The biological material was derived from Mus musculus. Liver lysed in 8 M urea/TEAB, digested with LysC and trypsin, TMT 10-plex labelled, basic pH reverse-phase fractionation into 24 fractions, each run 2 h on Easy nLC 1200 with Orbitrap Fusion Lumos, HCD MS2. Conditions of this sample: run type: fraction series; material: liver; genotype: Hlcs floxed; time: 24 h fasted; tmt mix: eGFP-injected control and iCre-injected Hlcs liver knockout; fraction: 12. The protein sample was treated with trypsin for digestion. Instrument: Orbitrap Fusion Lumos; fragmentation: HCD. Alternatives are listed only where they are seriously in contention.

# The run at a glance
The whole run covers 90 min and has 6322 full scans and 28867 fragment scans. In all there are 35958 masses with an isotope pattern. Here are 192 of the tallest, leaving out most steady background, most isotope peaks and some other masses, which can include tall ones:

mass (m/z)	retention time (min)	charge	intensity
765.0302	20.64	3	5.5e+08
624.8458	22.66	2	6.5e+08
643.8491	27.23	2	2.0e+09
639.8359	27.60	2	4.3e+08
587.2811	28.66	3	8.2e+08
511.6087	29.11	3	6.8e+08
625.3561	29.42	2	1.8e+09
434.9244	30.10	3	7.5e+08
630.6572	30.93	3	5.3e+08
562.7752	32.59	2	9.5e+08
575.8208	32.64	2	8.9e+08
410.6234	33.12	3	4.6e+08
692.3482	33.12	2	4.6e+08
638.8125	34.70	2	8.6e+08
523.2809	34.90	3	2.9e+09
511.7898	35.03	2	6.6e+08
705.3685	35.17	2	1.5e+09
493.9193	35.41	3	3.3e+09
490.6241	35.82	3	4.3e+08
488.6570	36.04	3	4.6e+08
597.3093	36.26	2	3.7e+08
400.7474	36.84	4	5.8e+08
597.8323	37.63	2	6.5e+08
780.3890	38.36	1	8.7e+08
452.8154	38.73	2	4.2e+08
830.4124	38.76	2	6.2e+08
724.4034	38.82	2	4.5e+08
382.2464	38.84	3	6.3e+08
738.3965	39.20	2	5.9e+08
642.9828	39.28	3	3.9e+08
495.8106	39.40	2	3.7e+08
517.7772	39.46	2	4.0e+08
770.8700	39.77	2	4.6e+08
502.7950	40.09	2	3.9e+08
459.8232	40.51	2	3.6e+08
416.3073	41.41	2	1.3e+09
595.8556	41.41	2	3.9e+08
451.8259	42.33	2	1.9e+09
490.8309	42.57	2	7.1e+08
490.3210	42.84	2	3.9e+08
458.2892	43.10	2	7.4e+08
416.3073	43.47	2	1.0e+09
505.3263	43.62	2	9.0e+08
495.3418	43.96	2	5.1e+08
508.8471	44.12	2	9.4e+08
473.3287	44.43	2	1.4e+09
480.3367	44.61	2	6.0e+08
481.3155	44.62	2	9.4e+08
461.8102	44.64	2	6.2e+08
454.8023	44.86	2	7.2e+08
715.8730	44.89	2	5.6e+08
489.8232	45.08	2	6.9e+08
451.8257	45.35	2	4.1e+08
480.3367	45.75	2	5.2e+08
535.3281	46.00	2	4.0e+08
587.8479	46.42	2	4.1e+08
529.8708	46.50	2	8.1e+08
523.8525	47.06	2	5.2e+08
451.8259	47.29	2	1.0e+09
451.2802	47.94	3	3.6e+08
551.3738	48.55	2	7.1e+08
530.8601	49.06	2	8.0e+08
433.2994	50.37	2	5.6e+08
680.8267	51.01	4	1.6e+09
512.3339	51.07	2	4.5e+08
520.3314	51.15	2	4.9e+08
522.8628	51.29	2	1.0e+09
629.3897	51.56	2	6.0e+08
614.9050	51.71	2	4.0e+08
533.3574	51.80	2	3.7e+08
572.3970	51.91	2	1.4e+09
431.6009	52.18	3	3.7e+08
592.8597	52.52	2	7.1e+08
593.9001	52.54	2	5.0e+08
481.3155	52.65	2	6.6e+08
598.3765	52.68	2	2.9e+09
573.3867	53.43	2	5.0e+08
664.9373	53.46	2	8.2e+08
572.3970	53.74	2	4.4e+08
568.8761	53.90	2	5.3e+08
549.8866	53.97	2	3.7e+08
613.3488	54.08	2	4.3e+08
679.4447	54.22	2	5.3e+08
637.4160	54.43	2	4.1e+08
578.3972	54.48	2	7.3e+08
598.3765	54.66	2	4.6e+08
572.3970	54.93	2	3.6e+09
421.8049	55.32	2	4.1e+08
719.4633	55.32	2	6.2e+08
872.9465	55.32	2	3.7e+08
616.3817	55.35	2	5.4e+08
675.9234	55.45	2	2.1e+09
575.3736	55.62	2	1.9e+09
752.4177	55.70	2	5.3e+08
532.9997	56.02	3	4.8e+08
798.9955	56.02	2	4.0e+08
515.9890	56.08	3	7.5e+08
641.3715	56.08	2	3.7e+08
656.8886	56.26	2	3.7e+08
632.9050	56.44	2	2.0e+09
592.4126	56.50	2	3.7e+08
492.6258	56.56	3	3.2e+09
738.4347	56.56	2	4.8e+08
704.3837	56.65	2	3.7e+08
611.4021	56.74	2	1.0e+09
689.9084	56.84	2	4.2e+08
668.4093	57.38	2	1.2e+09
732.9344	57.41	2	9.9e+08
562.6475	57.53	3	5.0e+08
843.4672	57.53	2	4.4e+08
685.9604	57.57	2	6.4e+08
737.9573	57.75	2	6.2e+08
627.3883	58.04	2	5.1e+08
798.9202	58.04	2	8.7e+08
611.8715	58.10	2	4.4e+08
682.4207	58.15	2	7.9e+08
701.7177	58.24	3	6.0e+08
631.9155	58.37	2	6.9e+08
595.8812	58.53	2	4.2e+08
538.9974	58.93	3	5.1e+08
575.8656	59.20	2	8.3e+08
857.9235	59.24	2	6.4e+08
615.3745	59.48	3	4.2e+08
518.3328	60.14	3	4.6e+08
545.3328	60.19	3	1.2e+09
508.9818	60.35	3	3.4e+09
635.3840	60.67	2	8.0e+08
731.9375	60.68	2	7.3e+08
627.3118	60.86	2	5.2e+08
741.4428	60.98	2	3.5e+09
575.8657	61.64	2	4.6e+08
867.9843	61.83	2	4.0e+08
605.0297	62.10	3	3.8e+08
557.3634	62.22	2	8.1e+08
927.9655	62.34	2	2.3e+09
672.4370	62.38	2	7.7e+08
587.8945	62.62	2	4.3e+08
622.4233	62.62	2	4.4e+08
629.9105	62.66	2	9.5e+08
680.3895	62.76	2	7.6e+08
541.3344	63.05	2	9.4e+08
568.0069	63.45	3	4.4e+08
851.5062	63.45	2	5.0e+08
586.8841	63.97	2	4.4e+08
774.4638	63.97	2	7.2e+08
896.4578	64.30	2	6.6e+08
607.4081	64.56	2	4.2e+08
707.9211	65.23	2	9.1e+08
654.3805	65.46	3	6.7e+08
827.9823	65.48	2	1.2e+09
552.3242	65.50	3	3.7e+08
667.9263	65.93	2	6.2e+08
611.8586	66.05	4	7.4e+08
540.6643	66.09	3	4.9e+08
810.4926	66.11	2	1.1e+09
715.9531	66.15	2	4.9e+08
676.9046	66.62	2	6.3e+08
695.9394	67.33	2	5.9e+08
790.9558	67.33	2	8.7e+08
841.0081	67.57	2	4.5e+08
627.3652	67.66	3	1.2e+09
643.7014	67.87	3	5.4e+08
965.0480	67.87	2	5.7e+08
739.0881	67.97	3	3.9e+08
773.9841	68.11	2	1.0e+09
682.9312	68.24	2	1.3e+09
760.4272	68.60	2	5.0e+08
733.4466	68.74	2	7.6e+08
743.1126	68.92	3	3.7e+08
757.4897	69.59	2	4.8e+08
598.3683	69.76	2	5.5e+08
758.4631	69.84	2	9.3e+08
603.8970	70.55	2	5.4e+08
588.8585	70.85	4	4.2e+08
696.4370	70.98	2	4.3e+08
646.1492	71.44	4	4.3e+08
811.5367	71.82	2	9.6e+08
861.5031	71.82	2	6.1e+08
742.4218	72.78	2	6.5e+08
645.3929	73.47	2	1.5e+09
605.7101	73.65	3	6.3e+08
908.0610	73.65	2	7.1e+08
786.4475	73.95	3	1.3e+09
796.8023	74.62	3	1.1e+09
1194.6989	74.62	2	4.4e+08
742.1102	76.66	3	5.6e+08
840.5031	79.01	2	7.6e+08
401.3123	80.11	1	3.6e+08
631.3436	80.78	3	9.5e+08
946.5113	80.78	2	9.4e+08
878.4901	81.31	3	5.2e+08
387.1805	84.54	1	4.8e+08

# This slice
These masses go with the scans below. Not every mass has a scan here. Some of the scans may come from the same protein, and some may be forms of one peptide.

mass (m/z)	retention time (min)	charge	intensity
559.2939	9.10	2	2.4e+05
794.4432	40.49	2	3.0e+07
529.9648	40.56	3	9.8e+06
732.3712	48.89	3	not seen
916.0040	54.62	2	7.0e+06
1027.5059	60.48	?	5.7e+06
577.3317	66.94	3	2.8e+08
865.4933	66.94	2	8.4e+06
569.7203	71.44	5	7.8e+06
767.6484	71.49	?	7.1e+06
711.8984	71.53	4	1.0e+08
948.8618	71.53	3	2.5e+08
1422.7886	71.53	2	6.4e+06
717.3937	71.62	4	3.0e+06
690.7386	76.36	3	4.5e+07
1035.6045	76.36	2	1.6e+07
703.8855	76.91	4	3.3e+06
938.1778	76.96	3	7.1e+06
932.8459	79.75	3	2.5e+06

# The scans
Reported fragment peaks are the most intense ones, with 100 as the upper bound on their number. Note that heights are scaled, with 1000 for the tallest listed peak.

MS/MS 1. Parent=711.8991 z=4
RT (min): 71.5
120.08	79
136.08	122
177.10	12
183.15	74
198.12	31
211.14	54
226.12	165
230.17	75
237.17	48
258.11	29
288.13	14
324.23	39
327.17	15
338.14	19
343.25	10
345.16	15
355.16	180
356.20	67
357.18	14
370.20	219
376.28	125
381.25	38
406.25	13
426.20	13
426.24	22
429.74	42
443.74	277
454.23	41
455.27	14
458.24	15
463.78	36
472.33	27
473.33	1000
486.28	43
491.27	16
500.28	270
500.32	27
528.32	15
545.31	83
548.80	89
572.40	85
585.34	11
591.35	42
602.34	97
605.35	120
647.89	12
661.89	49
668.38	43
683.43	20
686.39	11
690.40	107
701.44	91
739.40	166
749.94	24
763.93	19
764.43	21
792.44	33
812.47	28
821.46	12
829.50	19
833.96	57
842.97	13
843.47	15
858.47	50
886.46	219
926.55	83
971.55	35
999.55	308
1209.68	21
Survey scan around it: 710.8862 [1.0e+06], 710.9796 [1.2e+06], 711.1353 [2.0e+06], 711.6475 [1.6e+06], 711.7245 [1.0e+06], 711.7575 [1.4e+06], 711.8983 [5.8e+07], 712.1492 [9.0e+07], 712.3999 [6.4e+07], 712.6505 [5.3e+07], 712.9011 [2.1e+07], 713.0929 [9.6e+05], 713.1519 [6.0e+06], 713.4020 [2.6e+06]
Candidate sequences:
1) [TMT6plex]-LSDGHFIPILGFGTYAPQEVPK[TMT6plex], very strong, 99%
Source protein: Estradiol 17 beta-dehydrogenase 5 (Akr1c6, P70694)
Peak assignments:
120.08 → imm(F)
136.08 → imm(Y)
183.15 → int(IP-28)
198.12 → int(PQ-28)
211.14 → int(IP)
226.12 → int(PQ)
230.17 → tag ion
237.17 → y2^2
258.11 → int(QE)
324.23 → int(IPI)
343.25 → b1
355.16 → int(PQE)
357.18 → int(QEV)
370.20 → b5^2
376.28 → y1
381.25 → int(PILG)
406.25 → y5-18^2
426.20 → int(APQE)
443.74 → b6^2
454.23 → int(PQEV)
455.27 → y6-17^2
463.78 → y6^2
473.33 → y2
491.27 → b7-18^2
500.28 → b7^2
528.32 → int(PILGF)
545.31 → b3
548.80 → b8^2
572.40 → y3
585.34 → int(PILGFG)
602.34 → b4
605.35 → b9^2
661.89 → b10^2
683.43 → y4-18
690.40 → b11^2
701.44 → y4
739.40 → b5
763.93 → b12^2
764.43 → b12^2 13C
792.44 → b13^2
812.47 → y5-17
829.50 → y5
833.96 → b14-18^2
842.97 → b14^2
843.47 → b14^2 13C
858.47 → a6
886.46 → b6
926.55 → y6
971.55 → y16-17^2
999.55 → b7
1209.68 → b9

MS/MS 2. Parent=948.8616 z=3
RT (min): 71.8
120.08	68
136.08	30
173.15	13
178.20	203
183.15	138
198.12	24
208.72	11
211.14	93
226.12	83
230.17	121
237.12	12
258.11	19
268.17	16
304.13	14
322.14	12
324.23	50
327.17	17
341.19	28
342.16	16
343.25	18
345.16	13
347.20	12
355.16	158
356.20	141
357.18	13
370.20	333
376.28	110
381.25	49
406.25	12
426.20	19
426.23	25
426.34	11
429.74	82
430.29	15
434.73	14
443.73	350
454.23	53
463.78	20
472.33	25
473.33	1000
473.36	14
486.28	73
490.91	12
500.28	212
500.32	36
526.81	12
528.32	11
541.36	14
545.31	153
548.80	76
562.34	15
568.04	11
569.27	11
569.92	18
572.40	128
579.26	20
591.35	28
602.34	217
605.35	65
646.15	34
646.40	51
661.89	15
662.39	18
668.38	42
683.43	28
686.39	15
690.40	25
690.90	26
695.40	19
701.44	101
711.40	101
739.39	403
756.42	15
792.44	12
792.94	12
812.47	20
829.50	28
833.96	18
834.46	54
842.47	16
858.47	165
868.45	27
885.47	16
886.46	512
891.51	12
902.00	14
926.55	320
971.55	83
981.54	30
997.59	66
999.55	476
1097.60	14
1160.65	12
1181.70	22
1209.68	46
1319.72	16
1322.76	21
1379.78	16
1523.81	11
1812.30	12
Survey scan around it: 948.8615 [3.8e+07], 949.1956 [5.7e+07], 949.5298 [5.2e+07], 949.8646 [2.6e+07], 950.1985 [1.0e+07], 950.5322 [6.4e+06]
Same neutral mass as scan 1, at another charge and at about the same time. The peaks in common include that scan's b13^2, y1, y2, y3, y4, y5, y6 and y6^2.
Candidate sequences:
1) [TMT6plex]-LSDGHFIPILGFGTYAPQEVPK[TMT6plex], very strong, 99%
Source protein: Estradiol 17 beta-dehydrogenase 5 (Akr1c6, P70694)
Peak assignments:
120.08 → imm(F)
136.08 → imm(Y)
183.15 → int(IP-28)
198.12 → int(PQ-28)
211.14 → int(IP)
226.12 → int(PQ)
230.17 → tag ion
258.11 → int(QE)
304.13 → int(GTY-18)
322.14 → int(GTY)
324.23 → int(IPI)
342.16 → int(GHF)
343.25 → b1
355.16 → int(PQE)
357.18 → int(QEV)
370.20 → b5^2
376.28 → y1
381.25 → int(PILG)
406.25 → y5-18^2
426.20 → int(APQE)
430.29 → b2
434.73 → b6-18^2
443.73 → b6^2
454.23 → int(PQEV)
463.78 → y6^2
473.33 → y2
500.28 → b7^2
528.32 → int(PILGF)
545.31 → b3
548.80 → b8^2
572.40 → y3
602.34 → b4
605.35 → b9^2
661.89 → b10^2
662.39 → b10^2 13C
683.43 → y4-18
690.40 → b11^2
690.90 → b11^2 13C
701.44 → y4
711.40 → a5
739.39 → b5
792.44 → b13^2
792.94 → b13^2 13C
812.47 → y5-17
829.50 → y5
833.96 → b14-18^2
858.47 → a6
868.45 → b6-18
886.46 → b6
926.55 → y6
971.55 → y16-17^2
981.54 → b7-18
997.59 → y7
999.55 → b7
1160.65 → y8
1209.68 → b9
1322.76 → b10
1379.78 → b11

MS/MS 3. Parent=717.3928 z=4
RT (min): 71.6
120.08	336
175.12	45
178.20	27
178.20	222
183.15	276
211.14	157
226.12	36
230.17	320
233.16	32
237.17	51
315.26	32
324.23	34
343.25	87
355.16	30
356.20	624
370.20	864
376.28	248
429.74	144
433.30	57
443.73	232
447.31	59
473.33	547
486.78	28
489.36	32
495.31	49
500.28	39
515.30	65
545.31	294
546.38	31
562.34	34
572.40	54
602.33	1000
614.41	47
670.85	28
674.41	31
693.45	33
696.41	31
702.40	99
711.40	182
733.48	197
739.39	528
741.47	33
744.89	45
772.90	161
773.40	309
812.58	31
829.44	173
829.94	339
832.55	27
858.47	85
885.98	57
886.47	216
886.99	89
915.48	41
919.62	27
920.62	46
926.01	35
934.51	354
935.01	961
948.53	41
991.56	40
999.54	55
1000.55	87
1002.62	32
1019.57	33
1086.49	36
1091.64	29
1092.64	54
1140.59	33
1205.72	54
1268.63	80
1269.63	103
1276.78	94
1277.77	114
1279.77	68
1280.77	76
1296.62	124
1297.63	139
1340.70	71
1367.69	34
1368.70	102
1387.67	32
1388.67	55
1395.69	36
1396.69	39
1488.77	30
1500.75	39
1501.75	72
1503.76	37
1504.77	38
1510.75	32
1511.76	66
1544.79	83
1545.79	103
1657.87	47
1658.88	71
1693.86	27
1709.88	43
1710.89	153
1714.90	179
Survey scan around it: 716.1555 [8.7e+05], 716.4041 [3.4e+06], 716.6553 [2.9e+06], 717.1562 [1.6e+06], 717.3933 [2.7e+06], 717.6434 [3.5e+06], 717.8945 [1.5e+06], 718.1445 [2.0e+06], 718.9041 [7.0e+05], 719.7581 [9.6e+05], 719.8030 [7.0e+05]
Compared with scan 1, the neutral mass is about 21.97 Da heavier. The peaks in common include scan 1's b6, b6^2, b7, b7^2, y1, y2, y2^2 and y3. Shifted by that mass: that scan's y6 to 948.53.
Candidate sequences:
1) [TMT6plex]-LSDGHFIPILGFGTYAPQEVPK[TMT6plex] and a sodium ion in place of a proton (+21.982 Da), position not fixed by the fragments, strong, 90%
Source protein: Estradiol 17 beta-dehydrogenase 5 (Akr1c6, P70694)
Peak assignments:
120.08 → imm(F)
183.15 → int(IP-28)
211.14 → int(IP)
226.12 → int(PQ)
230.17 → tag ion
237.17 → y2^2
315.26 → a1
324.23 → int(IPI)
343.25 → b1
370.20 → b5^2
376.28 → y1
443.73 → b6^2
473.33 → y2
500.28 → b7^2
545.31 → b3
572.40 → y3
602.33 → b4
670.85 → y10^2
711.40 → a5
739.39 → b5
772.90 → y12^2
829.44 → y13^2
829.94 → y13^2 13C
858.47 → a6
885.98 → y14^2
886.47 → b6
934.51 → y15^2
948.53 → y6
999.54 → b7
1019.57 → y7
1340.70 → y10
1544.79 → y12
1545.79 → y12 13C
1657.87 → y13
1658.88 → y13 13C

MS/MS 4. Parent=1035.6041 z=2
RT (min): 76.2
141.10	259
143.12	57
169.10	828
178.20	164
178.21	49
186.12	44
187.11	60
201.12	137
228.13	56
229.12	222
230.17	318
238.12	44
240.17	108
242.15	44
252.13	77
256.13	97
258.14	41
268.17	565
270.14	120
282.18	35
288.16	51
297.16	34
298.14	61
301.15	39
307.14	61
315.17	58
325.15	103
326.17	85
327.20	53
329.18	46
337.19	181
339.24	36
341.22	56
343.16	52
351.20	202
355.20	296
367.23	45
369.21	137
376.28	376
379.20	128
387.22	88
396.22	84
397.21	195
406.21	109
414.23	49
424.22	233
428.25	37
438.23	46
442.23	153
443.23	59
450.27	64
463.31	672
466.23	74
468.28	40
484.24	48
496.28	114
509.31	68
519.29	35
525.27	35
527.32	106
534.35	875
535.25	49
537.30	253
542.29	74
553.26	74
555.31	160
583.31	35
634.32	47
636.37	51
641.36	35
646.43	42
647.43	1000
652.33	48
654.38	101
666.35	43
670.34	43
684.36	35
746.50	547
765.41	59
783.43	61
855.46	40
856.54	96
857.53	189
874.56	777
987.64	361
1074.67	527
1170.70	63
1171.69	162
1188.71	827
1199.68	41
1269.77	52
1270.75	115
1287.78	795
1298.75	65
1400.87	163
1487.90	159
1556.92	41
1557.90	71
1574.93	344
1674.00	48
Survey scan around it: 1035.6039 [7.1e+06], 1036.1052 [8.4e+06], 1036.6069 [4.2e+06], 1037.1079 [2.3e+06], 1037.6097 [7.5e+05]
Candidate sequences:
1) VEPAVSSIVNSIQVLASK[TMT6plex], very strong, 99%
Source protein: Ribosome-binding protein 1 (Rrbp1, Q99PL5)
Peak assignments:
141.10 → int(PA-28)
169.10 → int(PA)
187.11 → int(VS)
201.12 → a2
228.13 → int(QV)
229.12 → b2
230.17 → tag ion
242.15 → int(IQ)
258.14 → int(AVS)
268.17 → int(PAV)
270.14 → int(SSI-18)
288.16 → int(SSI)
297.16 → int(NSI-18)
298.14 → int(EPA)
301.15 → int(VNS)
315.17 → int(NSI)
326.17 → b3
327.20 → int(IVN)
329.18 → int(SIQ)
341.22 → int(IQV)
355.20 → int(PAVS)
369.21 → a4
376.28 → y1
379.20 → b4-18
387.22 → int(VSSI)
397.21 → b4
414.23 → int(SIVN)
428.25 → int(SIQV)
442.23 → int(PAVSS)
443.23 → int(NSIQ)
463.31 → y2
468.28 → a5
496.28 → b5
534.35 → y3
555.31 → a6
583.31 → b6
647.43 → y4
652.33 → b7-18
670.34 → b7
746.50 → y5
765.41 → b8-18
783.43 → b8
856.54 → y6-18
857.53 → y6-17
874.56 → y6
987.64 → y7
1074.67 → y8
1170.70 → y9-18
1171.69 → y9-17
1188.71 → y9
1269.77 → y10-18
1270.75 → y10-17
1287.78 → y10
1400.87 → y11
1487.90 → y12
1556.92 → y13-18
1557.90 → y13-17
1574.93 → y13
1674.00 → y14

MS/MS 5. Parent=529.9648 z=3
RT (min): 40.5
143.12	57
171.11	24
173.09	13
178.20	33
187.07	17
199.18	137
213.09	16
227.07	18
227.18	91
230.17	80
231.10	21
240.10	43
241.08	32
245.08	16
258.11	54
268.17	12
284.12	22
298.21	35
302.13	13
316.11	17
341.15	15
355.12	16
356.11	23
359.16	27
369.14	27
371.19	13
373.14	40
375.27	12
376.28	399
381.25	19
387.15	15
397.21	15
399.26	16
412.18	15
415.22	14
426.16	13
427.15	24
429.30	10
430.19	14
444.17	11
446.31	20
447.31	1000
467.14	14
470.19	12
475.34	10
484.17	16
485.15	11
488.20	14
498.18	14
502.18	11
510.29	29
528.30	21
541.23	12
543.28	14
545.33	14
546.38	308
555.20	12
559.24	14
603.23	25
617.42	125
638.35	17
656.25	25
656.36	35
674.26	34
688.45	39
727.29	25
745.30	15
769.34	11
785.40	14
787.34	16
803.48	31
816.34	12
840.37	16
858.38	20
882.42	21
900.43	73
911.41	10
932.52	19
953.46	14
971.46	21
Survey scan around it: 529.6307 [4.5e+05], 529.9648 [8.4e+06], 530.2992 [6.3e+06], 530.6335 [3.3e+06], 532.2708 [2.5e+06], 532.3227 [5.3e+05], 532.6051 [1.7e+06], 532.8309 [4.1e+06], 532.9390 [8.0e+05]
Candidate sequences:
1) LLATEQEDAAVAK[TMT6plex], very strong, 99%
Source protein: Ribosome-binding protein 1 (Rrbp1, Q99PL5)
Peak assignments:
143.12 → int(AV-28)
171.11 → int(AV)
173.09 → int(AT)
187.07 → int(DA)
199.18 → a2
213.09 → int(TE-18)
227.07 → int(ED-18)
227.18 → b2
230.17 → tag ion
231.10 → int(TE)
240.10 → int(EQ-18)
245.08 → int(ED)
258.11 → int(EQ)
284.12 → int(ATE-18)
298.21 → b3
302.13 → int(ATE)
316.11 → int(EDA)
341.15 → int(TEQ-18)
355.12 → int(QED-18)
359.16 → int(TEQ)
369.14 → int(EQE-18)
373.14 → int(QED)
376.28 → y1
381.25 → b4-18
387.15 → int(EQE)
399.26 → b4
415.22 → int(LATE)
429.30 → y2-18
430.19 → int(ATEQ)
444.17 → int(QEDA)
447.31 → y2
488.20 → int(TEQE)
502.18 → int(EQED)
510.29 → b5-18
528.30 → b5
546.38 → y3
617.42 → y4
638.35 → b6-18
656.36 → b6
688.45 → y5
785.40 → b7
803.48 → y6
882.42 → b8-18
900.43 → b8
932.52 → y7
953.46 → b9-18
971.46 → b9

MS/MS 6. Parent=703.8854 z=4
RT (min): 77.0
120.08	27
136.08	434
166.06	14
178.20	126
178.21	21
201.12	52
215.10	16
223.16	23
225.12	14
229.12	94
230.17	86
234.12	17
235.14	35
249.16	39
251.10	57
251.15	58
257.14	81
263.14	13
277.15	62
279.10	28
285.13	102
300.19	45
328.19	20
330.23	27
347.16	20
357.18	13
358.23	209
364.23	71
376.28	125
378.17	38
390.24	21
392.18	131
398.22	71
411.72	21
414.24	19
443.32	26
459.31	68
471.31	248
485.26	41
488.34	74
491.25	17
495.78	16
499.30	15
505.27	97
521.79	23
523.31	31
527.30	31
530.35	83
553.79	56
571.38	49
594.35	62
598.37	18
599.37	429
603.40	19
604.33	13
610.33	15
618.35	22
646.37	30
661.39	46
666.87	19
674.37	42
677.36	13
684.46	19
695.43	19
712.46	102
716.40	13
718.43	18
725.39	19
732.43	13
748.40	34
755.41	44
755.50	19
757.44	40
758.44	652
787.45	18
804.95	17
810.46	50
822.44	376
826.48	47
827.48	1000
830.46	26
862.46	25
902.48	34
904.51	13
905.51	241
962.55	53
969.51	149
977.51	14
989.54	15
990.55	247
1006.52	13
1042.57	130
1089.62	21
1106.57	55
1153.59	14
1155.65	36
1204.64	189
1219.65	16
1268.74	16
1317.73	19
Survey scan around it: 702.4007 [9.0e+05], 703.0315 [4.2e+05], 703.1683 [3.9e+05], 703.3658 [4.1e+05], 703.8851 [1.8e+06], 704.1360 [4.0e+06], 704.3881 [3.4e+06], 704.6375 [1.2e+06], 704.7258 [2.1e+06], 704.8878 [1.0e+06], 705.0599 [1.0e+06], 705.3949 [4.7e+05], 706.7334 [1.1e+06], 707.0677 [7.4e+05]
Candidate sequences:
1) [TMT6plex]-QLQLDYVDLYLIHFPMAM[Oxidation]K[TMT6plex], very strong, 99%
Source protein: Estradiol 17 beta-dehydrogenase 5 (Akr1c6, P70694)
Peak assignments:
120.08 → imm(F)
136.08 → imm(Y)
201.12 → int(LD-28)
215.10 → int(VD)
223.16 → int(IH-28)
229.12 → int(LD)
230.17 → tag ion
235.14 → int(YV-28)
249.16 → int(LY-28)
251.10 → int(DY-28)
251.15 → int(IH)
257.14 → int(HF-28)
263.14 → int(YV)
277.15 → int(LY)
279.10 → int(DY)
285.13 → int(HF)
328.19 → int(VDL)
330.23 → a1
357.18 → int(QLD)
358.23 → b1
364.23 → int(LIH)
376.28 → y1
378.17 → int(DYV)
390.24 → int(LYL)
392.18 → int(LDY)
398.22 → int(IHF)
411.72 → y5^2
443.32 → a2
459.31 → y2-64
471.31 → b2
485.26 → y6^2
491.25 → int(LDYV)
505.27 → int(DLYL)
521.79 → y7-64^2
523.31 → y2
527.30 → int(YLIH)
530.35 → y3-64
553.79 → y7^2
571.38 → a3
594.35 → y3
599.37 → b3
610.33 → y8^2
661.39 → y4-64
666.87 → y9^2
684.46 → a4
695.43 → b4-17
712.46 → b4
716.40 → y10-64^2
725.39 → y4
748.40 → y10^2
758.44 → y5-64
804.95 → y11^2
810.46 → b5-17
822.44 → y5
827.48 → b5
830.46 → y12-64^2
862.46 → y12^2
905.51 → y6-64
962.55 → a6
969.51 → y6
990.55 → b6
1042.57 → y7-64
1089.62 → b7
1106.57 → y7
1155.65 → y8-64
1204.64 → b8
1219.65 → y8
1268.74 → y9-64
1317.73 → b9

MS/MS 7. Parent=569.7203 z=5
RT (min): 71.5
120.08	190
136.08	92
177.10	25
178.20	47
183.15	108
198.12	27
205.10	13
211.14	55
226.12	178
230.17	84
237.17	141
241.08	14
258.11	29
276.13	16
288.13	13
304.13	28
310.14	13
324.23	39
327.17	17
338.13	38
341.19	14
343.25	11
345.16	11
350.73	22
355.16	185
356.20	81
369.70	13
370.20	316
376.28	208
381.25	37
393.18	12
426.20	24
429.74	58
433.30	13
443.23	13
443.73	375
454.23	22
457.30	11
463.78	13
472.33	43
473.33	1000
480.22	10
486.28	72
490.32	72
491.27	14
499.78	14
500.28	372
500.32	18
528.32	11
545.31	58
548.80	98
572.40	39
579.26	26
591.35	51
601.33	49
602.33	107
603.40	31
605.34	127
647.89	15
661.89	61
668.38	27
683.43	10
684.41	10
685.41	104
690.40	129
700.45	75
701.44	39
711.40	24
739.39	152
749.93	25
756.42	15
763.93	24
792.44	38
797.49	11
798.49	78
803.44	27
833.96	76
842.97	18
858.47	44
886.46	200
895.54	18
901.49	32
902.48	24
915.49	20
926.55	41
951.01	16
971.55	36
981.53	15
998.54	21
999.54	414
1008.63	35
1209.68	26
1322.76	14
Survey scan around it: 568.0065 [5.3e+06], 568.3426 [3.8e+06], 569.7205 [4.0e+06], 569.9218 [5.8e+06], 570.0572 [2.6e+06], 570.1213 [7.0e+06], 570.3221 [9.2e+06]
Same neutral mass as scan 2, in a different charge state and at about the same time. The peaks in common include scan 2's b11^2, b13^2, y1, y2, y3, y4, y6 and y6^2.
Candidate sequences:
1) [TMT6plex]-LSDGHFIPILGFGTYAPQEVPK[TMT6plex], very strong, 99%
Source protein: Estradiol 17 beta-dehydrogenase 5 (Akr1c6, P70694)
Peak assignments:
120.08 → imm(F)
136.08 → imm(Y)
177.10 → int(GF-28)
183.15 → int(IP-28)
198.12 → int(PQ-28)
205.10 → int(GF)
211.14 → int(IP)
226.12 → int(PQ)
230.17 → tag ion
237.17 → y2^2
258.11 → int(QE)
324.23 → int(IPI)
343.25 → b1
355.16 → int(PQE)
370.20 → b5^2
376.28 → y1
381.25 → int(PILG)
393.18 → int(GTYA)
426.20 → int(APQE)
443.73 → b6^2
454.23 → int(PQEV)
463.78 → y6^2
473.33 → y2
491.27 → b7-18^2
500.28 → b7^2
528.32 → int(PILGF)
545.31 → b3
548.80 → b8^2
572.40 → y3
602.33 → b4
605.34 → b9^2
661.89 → b10^2
683.43 → y4-18
690.40 → b11^2
701.44 → y4
711.40 → a5
739.39 → b5
763.93 → b12^2
792.44 → b13^2
833.96 → b14-18^2
842.97 → b14^2
858.47 → a6
886.46 → b6
915.49 → b15-18^2
926.55 → y6
951.01 → b16-18^2
971.55 → y16-17^2
981.53 → b7-18
999.54 → b7
1209.68 → b9
1322.76 → b10

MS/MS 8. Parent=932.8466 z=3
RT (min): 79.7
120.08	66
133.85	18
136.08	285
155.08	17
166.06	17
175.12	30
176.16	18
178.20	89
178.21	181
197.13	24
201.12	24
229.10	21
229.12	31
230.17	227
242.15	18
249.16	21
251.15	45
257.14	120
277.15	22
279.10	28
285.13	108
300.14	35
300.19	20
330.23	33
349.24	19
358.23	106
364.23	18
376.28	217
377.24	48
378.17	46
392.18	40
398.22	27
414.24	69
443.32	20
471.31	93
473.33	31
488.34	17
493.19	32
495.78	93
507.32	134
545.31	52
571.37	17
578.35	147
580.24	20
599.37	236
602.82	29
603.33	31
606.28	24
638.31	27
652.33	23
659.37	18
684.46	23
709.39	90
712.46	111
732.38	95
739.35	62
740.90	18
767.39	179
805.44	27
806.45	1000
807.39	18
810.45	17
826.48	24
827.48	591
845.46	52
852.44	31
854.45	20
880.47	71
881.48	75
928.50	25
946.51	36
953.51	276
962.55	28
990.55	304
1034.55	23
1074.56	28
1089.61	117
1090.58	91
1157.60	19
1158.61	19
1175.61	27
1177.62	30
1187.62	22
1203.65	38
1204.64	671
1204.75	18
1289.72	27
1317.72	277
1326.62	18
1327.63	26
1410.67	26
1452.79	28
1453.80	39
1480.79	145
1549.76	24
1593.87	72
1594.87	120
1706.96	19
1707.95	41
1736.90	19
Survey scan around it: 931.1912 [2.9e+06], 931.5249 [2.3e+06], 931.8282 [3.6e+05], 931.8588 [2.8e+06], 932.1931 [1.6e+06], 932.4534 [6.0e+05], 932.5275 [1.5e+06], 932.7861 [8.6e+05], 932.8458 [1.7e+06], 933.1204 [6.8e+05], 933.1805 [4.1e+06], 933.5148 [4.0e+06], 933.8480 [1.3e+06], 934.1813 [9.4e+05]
Against scan 6, the neutral mass is about 15.99 Da lighter. Recurring here: scan 6's b3, b4, b5, b6, b7, b8, b9 and y1. Moved by the same mass: that scan's y2 to 507.32, y3 to 578.35, y4 to 709.39, y5 to 806.45, y6 to 953.51.
Candidate sequences:
1) [TMT6plex]-QLQLDYVDLYLIHFPMAMK[TMT6plex], very strong, 99%
Source protein: Estradiol 17 beta-dehydrogenase 5 (Akr1c6, P70694)
Peak assignments:
120.08 → imm(F)
136.08 → imm(Y)
201.12 → int(LD-28)
229.10 → int(PM)
229.12 → int(LD)
230.17 → tag ion
242.15 → int(LQ)
249.16 → int(LY-28)
251.15 → int(IH)
257.14 → int(HF-28)
277.15 → int(LY)
279.10 → int(DY)
285.13 → int(HF)
300.14 → int(PMA)
330.23 → a1
358.23 → b1
364.23 → int(LIH)
376.28 → y1
378.17 → int(DYV)
392.18 → int(LDY)
398.22 → int(IHF)
443.32 → a2
471.31 → b2
493.19 → int(DYVD)
507.32 → y2
571.37 → a3
578.35 → y3
599.37 → b3
684.46 → a4
709.39 → y4
712.46 → b4
806.45 → y5
810.45 → b5-17
827.48 → b5
845.46 → y12-18^2
953.51 → y6
962.55 → a6
990.55 → b6
1089.61 → b7
1090.58 → y7
1187.62 → b8-17
1203.65 → y8
1204.64 → b8
1289.72 → a9
1317.72 → b9
1452.79 → a10
1453.80 → a10 13C
1480.79 → b10
1593.87 → b11
1594.87 → b11 13C
1706.96 → b12

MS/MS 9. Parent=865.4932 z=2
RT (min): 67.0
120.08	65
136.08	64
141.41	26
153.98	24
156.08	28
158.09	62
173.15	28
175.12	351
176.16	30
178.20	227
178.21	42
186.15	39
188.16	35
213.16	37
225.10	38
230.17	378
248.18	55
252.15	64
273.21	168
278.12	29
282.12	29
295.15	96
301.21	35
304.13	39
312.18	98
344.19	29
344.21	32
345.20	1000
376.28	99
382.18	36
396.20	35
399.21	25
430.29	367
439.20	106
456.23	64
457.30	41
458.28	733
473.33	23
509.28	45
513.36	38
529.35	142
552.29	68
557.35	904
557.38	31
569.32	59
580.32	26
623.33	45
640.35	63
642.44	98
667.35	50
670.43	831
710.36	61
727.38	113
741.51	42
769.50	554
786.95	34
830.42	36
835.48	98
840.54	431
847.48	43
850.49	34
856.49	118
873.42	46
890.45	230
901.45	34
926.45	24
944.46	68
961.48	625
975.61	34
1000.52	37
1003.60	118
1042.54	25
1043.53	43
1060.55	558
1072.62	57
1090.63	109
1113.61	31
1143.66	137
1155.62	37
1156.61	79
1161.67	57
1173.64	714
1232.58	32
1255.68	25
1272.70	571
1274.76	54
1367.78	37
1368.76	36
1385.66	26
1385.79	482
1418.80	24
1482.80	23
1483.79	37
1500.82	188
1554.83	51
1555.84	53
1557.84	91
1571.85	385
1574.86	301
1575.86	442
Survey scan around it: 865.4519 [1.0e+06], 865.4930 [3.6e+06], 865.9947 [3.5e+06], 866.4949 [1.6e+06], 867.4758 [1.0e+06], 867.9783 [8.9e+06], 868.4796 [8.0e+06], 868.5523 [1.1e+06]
Candidate sequences:
1) [TMT6plex]-DIVLVAYSALGSHR, very strong, 99%
Source protein: Estradiol 17 beta-dehydrogenase 5 (Akr1c6, P70694)
Peak assignments:
136.08 → imm(Y)
158.09 → y1-17
175.12 → y1
213.16 → int(IV)
225.10 → int(SH)
230.17 → tag ion
282.12 → int(GSH)
295.15 → y2-17
312.18 → y2
345.20 → b1
382.18 → y3-17
399.21 → y3
430.29 → a2
439.20 → y4-17
456.23 → y4
458.28 → b2
529.35 → a3
552.29 → y5-17
557.35 → b3
569.32 → y5
623.33 → y6-17
640.35 → y6
642.44 → a4
670.43 → b4
710.36 → y7-17
727.38 → y7
741.51 → a5
769.50 → b5
840.54 → b6
856.49 → parent-18^2
873.42 → y8-17
890.45 → y8
944.46 → y9-17
961.48 → y9
975.61 → a7
1003.60 → b7
1042.54 → y10-18
1043.53 → y10-17
1060.55 → y10
1072.62 → b8-18
1090.63 → b8
1143.66 → b9-18
1155.62 → y11-18
1156.61 → y11-17
1161.67 → b9
1173.64 → y11
1255.68 → y12-17
1272.70 → y12
1274.76 → b10
1367.78 → y13-18
1368.76 → y13-17
1385.79 → y13
1418.80 → b12

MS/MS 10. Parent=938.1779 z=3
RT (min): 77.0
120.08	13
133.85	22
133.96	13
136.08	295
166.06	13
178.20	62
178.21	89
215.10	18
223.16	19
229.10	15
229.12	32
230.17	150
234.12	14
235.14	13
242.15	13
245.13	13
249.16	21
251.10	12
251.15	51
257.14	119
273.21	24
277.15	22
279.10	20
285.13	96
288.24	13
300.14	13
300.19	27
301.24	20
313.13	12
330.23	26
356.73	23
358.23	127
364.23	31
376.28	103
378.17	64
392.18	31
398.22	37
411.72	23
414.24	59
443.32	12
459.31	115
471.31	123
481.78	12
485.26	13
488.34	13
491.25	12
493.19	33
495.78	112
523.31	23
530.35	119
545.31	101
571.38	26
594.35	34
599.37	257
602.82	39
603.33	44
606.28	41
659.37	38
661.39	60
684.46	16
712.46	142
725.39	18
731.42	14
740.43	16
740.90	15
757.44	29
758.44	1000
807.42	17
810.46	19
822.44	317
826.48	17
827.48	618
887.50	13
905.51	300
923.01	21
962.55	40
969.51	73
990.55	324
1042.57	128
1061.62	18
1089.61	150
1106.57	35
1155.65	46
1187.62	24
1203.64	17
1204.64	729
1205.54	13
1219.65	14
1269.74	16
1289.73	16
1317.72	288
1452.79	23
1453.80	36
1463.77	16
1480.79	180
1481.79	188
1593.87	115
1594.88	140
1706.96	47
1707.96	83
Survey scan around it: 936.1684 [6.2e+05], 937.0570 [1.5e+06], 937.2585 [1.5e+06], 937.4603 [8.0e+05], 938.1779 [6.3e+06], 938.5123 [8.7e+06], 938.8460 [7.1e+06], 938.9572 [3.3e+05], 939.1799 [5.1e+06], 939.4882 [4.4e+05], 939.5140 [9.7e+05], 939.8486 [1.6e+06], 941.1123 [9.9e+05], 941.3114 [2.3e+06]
The same neutral mass as scan 6, in a different charge state and at about the same time. The peaks in common include that scan's y3, y4, y5, y5^2, y6, y6^2, y7 and y8.
Candidate sequences:
1) [TMT6plex]-QLQLDYVDLYLIHFPMAM[Oxidation]K[TMT6plex], very strong, 99%
Source protein: Estradiol 17 beta-dehydrogenase 5 (Akr1c6, P70694)
Peak assignments:
120.08 → imm(F)
136.08 → imm(Y)
215.10 → int(VD)
223.16 → int(IH-28)
229.10 → int(PM)
229.12 → int(LD)
230.17 → tag ion
242.15 → int(LQ)
245.13 → int(FP)
249.16 → int(LY-28)
251.10 → int(DY-28)
251.15 → int(IH)
257.14 → int(HF-28)
277.15 → int(LY)
279.10 → int(DY)
285.13 → int(HF)
300.14 → int(PMA)
330.23 → a1
358.23 → b1
364.23 → int(LIH)
376.28 → y1
378.17 → int(DYV)
392.18 → int(LDY)
398.22 → int(IHF)
411.72 → y5^2
443.32 → a2
459.31 → y2-64
471.31 → b2
485.26 → y6^2
491.25 → int(LDYV)
493.19 → int(DYVD)
523.31 → y2
530.35 → y3-64
571.38 → a3
594.35 → y3
599.37 → b3
661.39 → y4-64
684.46 → a4
712.46 → b4
725.39 → y4
758.44 → y5-64
810.46 → b5-17
822.44 → y5
827.48 → b5
905.51 → y6-64
962.55 → a6
969.51 → y6
990.55 → b6
1042.57 → y7-64
1061.62 → a7
1089.61 → b7
1106.57 → y7
1155.65 → y8-64
1187.62 → b8-17
1204.64 → b8
1219.65 → y8
1289.73 → a9
1317.72 → b9
1452.79 → a10
1453.80 → a10 13C
1463.77 → b10-17
1480.79 → b10
1481.79 → b10 13C
1593.87 → b11
1594.88 → b11 13C
1706.96 → b12
1707.96 → b12 13C

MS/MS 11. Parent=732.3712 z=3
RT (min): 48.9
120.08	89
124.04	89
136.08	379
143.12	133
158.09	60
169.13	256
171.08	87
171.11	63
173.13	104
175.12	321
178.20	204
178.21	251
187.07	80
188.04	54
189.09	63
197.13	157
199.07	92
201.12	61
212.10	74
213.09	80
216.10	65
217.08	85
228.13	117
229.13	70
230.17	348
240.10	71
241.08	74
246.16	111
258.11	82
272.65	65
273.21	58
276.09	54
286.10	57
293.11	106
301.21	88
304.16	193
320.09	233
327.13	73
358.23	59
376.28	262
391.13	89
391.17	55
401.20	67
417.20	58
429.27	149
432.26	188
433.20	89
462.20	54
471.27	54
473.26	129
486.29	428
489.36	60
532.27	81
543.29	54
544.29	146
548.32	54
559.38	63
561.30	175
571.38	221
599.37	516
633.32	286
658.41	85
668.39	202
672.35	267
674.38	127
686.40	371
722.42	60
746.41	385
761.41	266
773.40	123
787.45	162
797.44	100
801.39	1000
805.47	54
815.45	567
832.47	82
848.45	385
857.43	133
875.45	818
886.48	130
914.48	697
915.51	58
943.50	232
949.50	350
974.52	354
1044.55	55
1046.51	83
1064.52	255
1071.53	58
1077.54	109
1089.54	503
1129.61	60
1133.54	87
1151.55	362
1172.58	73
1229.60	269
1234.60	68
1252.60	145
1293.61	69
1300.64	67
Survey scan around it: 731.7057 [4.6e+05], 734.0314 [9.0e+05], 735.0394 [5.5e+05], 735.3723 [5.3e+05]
Candidate sequences:
1) [TMT6plex]-AQGLSEQTSDTSSLESVAR, very strong, 99%
Source protein: Transcriptional repressor NF-X1 (Nfx1, B1AY10)
Peak assignments:
158.09 → y1-17
175.12 → y1
229.13 → y2-17
230.17 → tag ion
246.16 → y2
273.21 → a1
301.21 → b1
417.20 → int(SSLE)
429.27 → b2
432.26 → y4
486.29 → b3
543.29 → y5-18
561.30 → y5
571.38 → a4
599.37 → b4
658.41 → a5
668.39 → b5-18
674.38 → y6
686.40 → b5
761.41 → y7
787.45 → a6
797.44 → b6-18
815.45 → b6
848.45 → y8
915.51 → a7
943.50 → b7
949.50 → y9
1044.55 → b8
1046.51 → y10-18
1064.52 → y10
1133.54 → y11-18
1151.55 → y11
1234.60 → y12-18
1252.60 → y12

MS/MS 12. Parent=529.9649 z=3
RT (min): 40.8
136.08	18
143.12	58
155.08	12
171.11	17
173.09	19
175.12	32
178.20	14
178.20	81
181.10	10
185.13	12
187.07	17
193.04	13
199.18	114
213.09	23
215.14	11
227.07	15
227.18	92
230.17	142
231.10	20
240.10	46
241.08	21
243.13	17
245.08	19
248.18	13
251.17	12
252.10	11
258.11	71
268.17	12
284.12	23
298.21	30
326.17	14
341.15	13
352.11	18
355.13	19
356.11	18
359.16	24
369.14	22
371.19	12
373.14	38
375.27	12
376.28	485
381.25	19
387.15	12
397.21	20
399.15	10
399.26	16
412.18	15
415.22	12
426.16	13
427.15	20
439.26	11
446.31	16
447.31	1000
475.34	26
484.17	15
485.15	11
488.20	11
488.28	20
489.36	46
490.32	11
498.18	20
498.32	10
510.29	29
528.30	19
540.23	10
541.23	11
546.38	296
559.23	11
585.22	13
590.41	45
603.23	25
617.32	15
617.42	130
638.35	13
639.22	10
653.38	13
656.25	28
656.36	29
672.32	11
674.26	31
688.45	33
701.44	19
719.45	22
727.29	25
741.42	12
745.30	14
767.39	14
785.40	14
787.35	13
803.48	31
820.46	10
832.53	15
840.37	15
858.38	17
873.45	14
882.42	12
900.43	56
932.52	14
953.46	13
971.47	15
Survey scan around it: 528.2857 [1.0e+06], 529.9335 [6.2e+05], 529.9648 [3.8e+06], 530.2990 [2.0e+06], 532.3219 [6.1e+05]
Same precursor as scan 5 and at about the same time. Shared peaks include that scan's b9, y1, y2, y3, y4, y5, y6 and y7.
Candidate sequences:
1) LLATEQEDAAVAK[TMT6plex], very strong, 99%
Source protein: Ribosome-binding protein 1 (Rrbp1, Q99PL5)
Peak assignments:
143.12 → int(AV-28)
155.08 → int(AT-18)
171.11 → int(AV)
173.09 → int(AT)
185.13 → int(LA)
187.07 → int(DA)
199.18 → a2
213.09 → int(TE-18)
227.07 → int(ED-18)
227.18 → b2
230.17 → tag ion
231.10 → int(TE)
240.10 → int(EQ-18)
245.08 → int(ED)
258.11 → int(EQ)
298.21 → b3
341.15 → int(TEQ-18)
355.13 → int(QED-18)
359.16 → int(TEQ)
369.14 → int(EQE-18)
373.14 → int(QED)
376.28 → y1
381.25 → b4-18
387.15 → int(EQE)
399.26 → b4
415.22 → int(LATE)
447.31 → y2
488.20 → int(TEQE)
510.29 → b5-18
528.30 → b5
546.38 → y3
617.42 → y4
638.35 → b6-18
656.36 → b6
688.45 → y5
767.39 → b7-18
785.40 → b7
803.48 → y6
882.42 → b8-18
900.43 → b8
932.52 → y7
953.46 → b9-18
971.47 → b9

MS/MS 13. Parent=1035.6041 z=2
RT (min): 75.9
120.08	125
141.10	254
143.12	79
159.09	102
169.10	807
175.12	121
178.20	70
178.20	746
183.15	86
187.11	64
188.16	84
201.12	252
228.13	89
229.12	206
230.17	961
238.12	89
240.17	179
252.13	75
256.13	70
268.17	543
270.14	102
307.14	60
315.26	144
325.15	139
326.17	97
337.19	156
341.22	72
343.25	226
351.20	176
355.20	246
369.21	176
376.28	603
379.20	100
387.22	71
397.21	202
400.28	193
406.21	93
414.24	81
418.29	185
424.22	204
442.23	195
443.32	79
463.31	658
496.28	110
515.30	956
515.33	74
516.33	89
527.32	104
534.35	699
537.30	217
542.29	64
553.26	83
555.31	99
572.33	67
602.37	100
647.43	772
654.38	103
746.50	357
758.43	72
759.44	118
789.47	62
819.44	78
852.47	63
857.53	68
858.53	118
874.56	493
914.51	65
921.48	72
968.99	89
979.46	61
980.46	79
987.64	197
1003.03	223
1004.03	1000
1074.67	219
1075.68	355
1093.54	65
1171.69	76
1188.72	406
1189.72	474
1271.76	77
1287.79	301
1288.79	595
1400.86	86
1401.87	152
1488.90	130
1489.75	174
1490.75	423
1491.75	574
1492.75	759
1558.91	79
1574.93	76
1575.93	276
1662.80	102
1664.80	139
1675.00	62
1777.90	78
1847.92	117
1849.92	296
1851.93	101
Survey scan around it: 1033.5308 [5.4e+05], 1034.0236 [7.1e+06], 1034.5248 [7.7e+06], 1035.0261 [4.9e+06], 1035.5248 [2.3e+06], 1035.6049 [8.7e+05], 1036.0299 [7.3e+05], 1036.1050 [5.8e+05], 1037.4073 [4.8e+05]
Same precursor as scan 4 and at about the same time. Shared peaks include that scan's y5, y6, y7, y8, y9, y10, y11 and y13.
Candidate sequences:
1) VEPAVSSIVNSIQVLASK[TMT6plex], very strong, 99%
Source protein: Ribosome-binding protein 1 (Rrbp1, Q99PL5)
Peak assignments:
201.12 → a2
229.12 → b2
230.17 → tag ion
268.17 → int(PAV)
326.17 → b3
341.22 → int(IQV)
355.20 → int(PAVS)
369.21 → a4
376.28 → y1
379.20 → b4-18
387.22 → int(VSSI)
397.21 → b4
414.24 → int(SIVN)
442.23 → int(PAVSS)
463.31 → y2
496.28 → b5
516.33 → y3-18
534.35 → y3
555.31 → int(PAVSSI)
647.43 → y4
746.50 → y5
857.53 → y6-17
874.56 → y6
987.64 → y7
1074.67 → y8
1171.69 → y9-17
1188.72 → y9
1189.72 → y9 13C
1287.79 → y10
1400.86 → y11
1574.93 → y13

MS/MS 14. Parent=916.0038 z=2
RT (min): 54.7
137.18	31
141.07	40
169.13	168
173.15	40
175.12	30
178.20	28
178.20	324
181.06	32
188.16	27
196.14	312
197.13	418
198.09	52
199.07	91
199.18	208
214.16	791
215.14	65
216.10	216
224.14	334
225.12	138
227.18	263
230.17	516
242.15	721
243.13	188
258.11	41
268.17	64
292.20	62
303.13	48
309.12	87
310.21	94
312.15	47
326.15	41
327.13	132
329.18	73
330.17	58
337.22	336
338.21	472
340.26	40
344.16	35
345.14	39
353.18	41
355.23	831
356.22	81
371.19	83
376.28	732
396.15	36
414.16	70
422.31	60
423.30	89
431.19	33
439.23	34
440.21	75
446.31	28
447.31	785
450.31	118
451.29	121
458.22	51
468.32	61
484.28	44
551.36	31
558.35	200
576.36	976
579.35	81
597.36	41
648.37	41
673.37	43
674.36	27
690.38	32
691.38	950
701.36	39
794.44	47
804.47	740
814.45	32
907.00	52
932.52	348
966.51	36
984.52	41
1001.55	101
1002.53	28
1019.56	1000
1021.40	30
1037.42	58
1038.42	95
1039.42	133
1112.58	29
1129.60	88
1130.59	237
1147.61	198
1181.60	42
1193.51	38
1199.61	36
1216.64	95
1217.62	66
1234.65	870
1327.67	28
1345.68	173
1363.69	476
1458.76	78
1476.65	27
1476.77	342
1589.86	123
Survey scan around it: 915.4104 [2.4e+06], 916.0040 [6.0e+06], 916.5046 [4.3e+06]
Candidate sequences:
1) QLLLESQSQLDEAK[TMT6plex], very strong, 99%
Source protein: Ribosome-binding protein 1 (Rrbp1, Q99PL5)
Peak assignments:
198.09 → int(SQ-18)
199.18 → int(LL-28)
214.16 → a2
215.14 → int(LE-28)
216.10 → int(SQ)
224.14 → b2-18
225.12 → b2-17
227.18 → int(LL)
230.17 → tag ion
242.15 → b2
243.13 → int(LE)
303.13 → int(SQS)
312.15 → int(LES-18)
326.15 → int(QSQ-18)
327.13 → int(ESQ-18)
329.18 → int(SQL)
330.17 → int(LES)
337.22 → b3-18
338.21 → b3-17
340.26 → int(LLL)
344.16 → int(QSQ)
345.14 → int(ESQ)
355.23 → b3
356.22 → int(LLE)
376.28 → y1
431.19 → int(SQSQ)
447.31 → y2
450.31 → b4-18
451.29 → b4-17
458.22 → int(LESQ)
468.32 → b4
558.35 → y3-18
576.36 → y3
579.35 → b5-18
597.36 → b5
673.37 → y4-18
674.36 → y4-17
691.38 → y4
794.44 → b7-18
804.47 → y5
907.00 → parent-18^2
932.52 → y6
1001.55 → y7-18
1002.53 → y7-17
1019.56 → y7
1129.60 → y8-18
1130.59 → y8-17
1147.61 → y8
1216.64 → y9-18
1217.62 → y9-17
1234.65 → y9
1345.68 → y10-18
1363.69 → y10
1458.76 → y11-18
1476.77 → y11
1589.86 → y12

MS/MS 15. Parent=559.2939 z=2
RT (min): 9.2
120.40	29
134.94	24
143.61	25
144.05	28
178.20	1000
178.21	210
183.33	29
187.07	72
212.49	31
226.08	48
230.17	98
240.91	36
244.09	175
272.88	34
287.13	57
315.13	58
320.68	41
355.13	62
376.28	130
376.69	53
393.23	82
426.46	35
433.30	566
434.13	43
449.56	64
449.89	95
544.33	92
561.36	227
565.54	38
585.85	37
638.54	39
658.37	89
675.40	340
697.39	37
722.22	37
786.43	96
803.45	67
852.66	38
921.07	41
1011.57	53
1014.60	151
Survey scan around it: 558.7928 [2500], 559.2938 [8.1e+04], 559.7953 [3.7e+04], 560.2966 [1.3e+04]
Candidate sequences:
1) GEGAQNQGK[TMT6plex], very strong, 99%
Source protein: Ribosome-binding protein 1 (Rrbp1, Q99PL5)
Peak assignments:
187.07 → b2
226.08 → b3-18
230.17 → tag ion
244.09 → b3
287.13 → a4
315.13 → b4
376.28 → y1
433.30 → y2
544.33 → y3-17
561.36 → y3
658.37 → y4-17
675.40 → y4
786.43 → y5-17
803.45 → y5

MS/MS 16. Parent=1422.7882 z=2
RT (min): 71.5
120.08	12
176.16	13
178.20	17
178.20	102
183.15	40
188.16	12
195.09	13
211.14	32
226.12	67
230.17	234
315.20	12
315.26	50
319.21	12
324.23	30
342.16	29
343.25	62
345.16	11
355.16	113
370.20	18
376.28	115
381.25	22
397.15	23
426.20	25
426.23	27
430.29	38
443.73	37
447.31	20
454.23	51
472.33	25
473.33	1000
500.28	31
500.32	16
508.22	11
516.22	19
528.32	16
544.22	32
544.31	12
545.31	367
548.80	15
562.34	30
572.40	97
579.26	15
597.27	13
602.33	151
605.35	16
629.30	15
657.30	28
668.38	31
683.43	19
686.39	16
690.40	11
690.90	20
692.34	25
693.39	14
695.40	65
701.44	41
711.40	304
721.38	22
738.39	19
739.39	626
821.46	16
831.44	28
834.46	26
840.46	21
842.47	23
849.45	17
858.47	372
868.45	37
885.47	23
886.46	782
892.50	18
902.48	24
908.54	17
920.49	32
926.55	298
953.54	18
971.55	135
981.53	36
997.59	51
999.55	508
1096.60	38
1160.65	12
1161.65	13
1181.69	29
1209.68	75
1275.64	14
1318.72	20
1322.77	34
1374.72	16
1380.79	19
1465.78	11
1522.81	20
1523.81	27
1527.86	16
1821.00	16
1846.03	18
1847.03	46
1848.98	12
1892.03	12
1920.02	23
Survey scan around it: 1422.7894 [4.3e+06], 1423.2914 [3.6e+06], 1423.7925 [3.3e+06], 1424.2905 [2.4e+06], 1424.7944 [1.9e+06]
The same neutral mass as scan 2, at another charge and at about the same time. Shared peaks include that scan's b11^2, y1, y2, y3, y4, y6, y7 and y8.
Candidate sequences:
1) [TMT6plex]-LSDGHFIPILGFGTYAPQEVPK[TMT6plex], very strong, 99%
Source protein: Estradiol 17 beta-dehydrogenase 5 (Akr1c6, P70694)
Peak assignments:
120.08 → imm(F)
183.15 → int(IP-28)
195.09 → int(GH)
211.14 → int(IP)
226.12 → int(PQ)
230.17 → tag ion
315.26 → a1
324.23 → int(IPI)
342.16 → int(GHF)
343.25 → b1
355.16 → int(PQE)
376.28 → y1
381.25 → int(PILG)
397.15 → int(SDGH)
426.20 → int(APQE)
430.29 → b2
454.23 → int(PQEV)
473.33 → y2
528.32 → int(PILGF)
545.31 → b3
572.40 → y3
602.33 → b4
683.43 → y4-18
690.40 → b11^2
701.44 → y4
711.40 → a5
721.38 → b5-18
739.39 → b5
858.47 → a6
868.45 → b6-18
886.46 → b6
908.54 → y6-18
926.55 → y6
971.55 → y16-17^2
981.53 → b7-18
997.59 → y7
999.55 → b7
1096.60 → b8
1160.65 → y8
1161.65 → y8 13C
1181.69 → a9
1209.68 → b9
1318.72 → y10
1322.77 → b10
1465.78 → y11
1522.81 → y12
1523.81 → y12 13C
1846.03 → y15

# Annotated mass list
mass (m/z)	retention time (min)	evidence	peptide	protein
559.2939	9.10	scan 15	GEGAQNQGK[TMT6plex]	Rrbp1
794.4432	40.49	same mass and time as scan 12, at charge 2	LLATEQEDAAVAK[TMT6plex]	Rrbp1
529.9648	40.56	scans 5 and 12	LLATEQEDAAVAK[TMT6plex]	Rrbp1
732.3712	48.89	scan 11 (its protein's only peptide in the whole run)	[TMT6plex]-AQGLSEQTSDTSSLESVAR	Nfx1 (rests on one peptide)
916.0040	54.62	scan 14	QLLLESQSQLDEAK[TMT6plex]	Rrbp1
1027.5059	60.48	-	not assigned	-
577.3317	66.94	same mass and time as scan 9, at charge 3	[TMT6plex]-DIVLVAYSALGSHR	Akr1c6
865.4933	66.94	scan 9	[TMT6plex]-DIVLVAYSALGSHR	Akr1c6
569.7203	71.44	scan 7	[TMT6plex]-LSDGHFIPILGFGTYAPQEVPK[TMT6plex]	Akr1c6
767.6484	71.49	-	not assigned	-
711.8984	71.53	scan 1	[TMT6plex]-LSDGHFIPILGFGTYAPQEVPK[TMT6plex]	Akr1c6
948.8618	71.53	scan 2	[TMT6plex]-LSDGHFIPILGFGTYAPQEVPK[TMT6plex]	Akr1c6
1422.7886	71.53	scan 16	[TMT6plex]-LSDGHFIPILGFGTYAPQEVPK[TMT6plex]	Akr1c6
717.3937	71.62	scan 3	[TMT6plex]-LSDGHFIPILGFGTYAPQEVPK[TMT6plex] plus a sodium ion in place of a proton (+21.982 Da), site not determined	Akr1c6
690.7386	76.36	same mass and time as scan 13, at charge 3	VEPAVSSIVNSIQVLASK[TMT6plex]	Rrbp1
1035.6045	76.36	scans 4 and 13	VEPAVSSIVNSIQVLASK[TMT6plex]	Rrbp1
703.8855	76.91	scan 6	[TMT6plex]-QLQLDYVDLYLIHFPMAM[Oxidation]K[TMT6plex]	Akr1c6
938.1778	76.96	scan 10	[TMT6plex]-QLQLDYVDLYLIHFPMAM[Oxidation]K[TMT6plex]	Akr1c6
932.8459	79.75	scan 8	[TMT6plex]-QLQLDYVDLYLIHFPMAMK[TMT6plex]	Akr1c6

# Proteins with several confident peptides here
- Scans 1, 2, 3, 6, 7, 8, 9, 10 and 16: 3 peptides of Estradiol 17 beta-dehydrogenase 5 (Akr1c6, P70694). These scans cover residues 10-31, 105-123 and 210-223 of its 323 residues.
- Scans 4, 5, 12, 13, 14 and 15: 4 peptides of Ribosome-binding protein 1 (Rrbp1, Q99PL5). These scans cover residues 149-166, 211-219, 911-923 and 1427-1440 of its 1605 residues.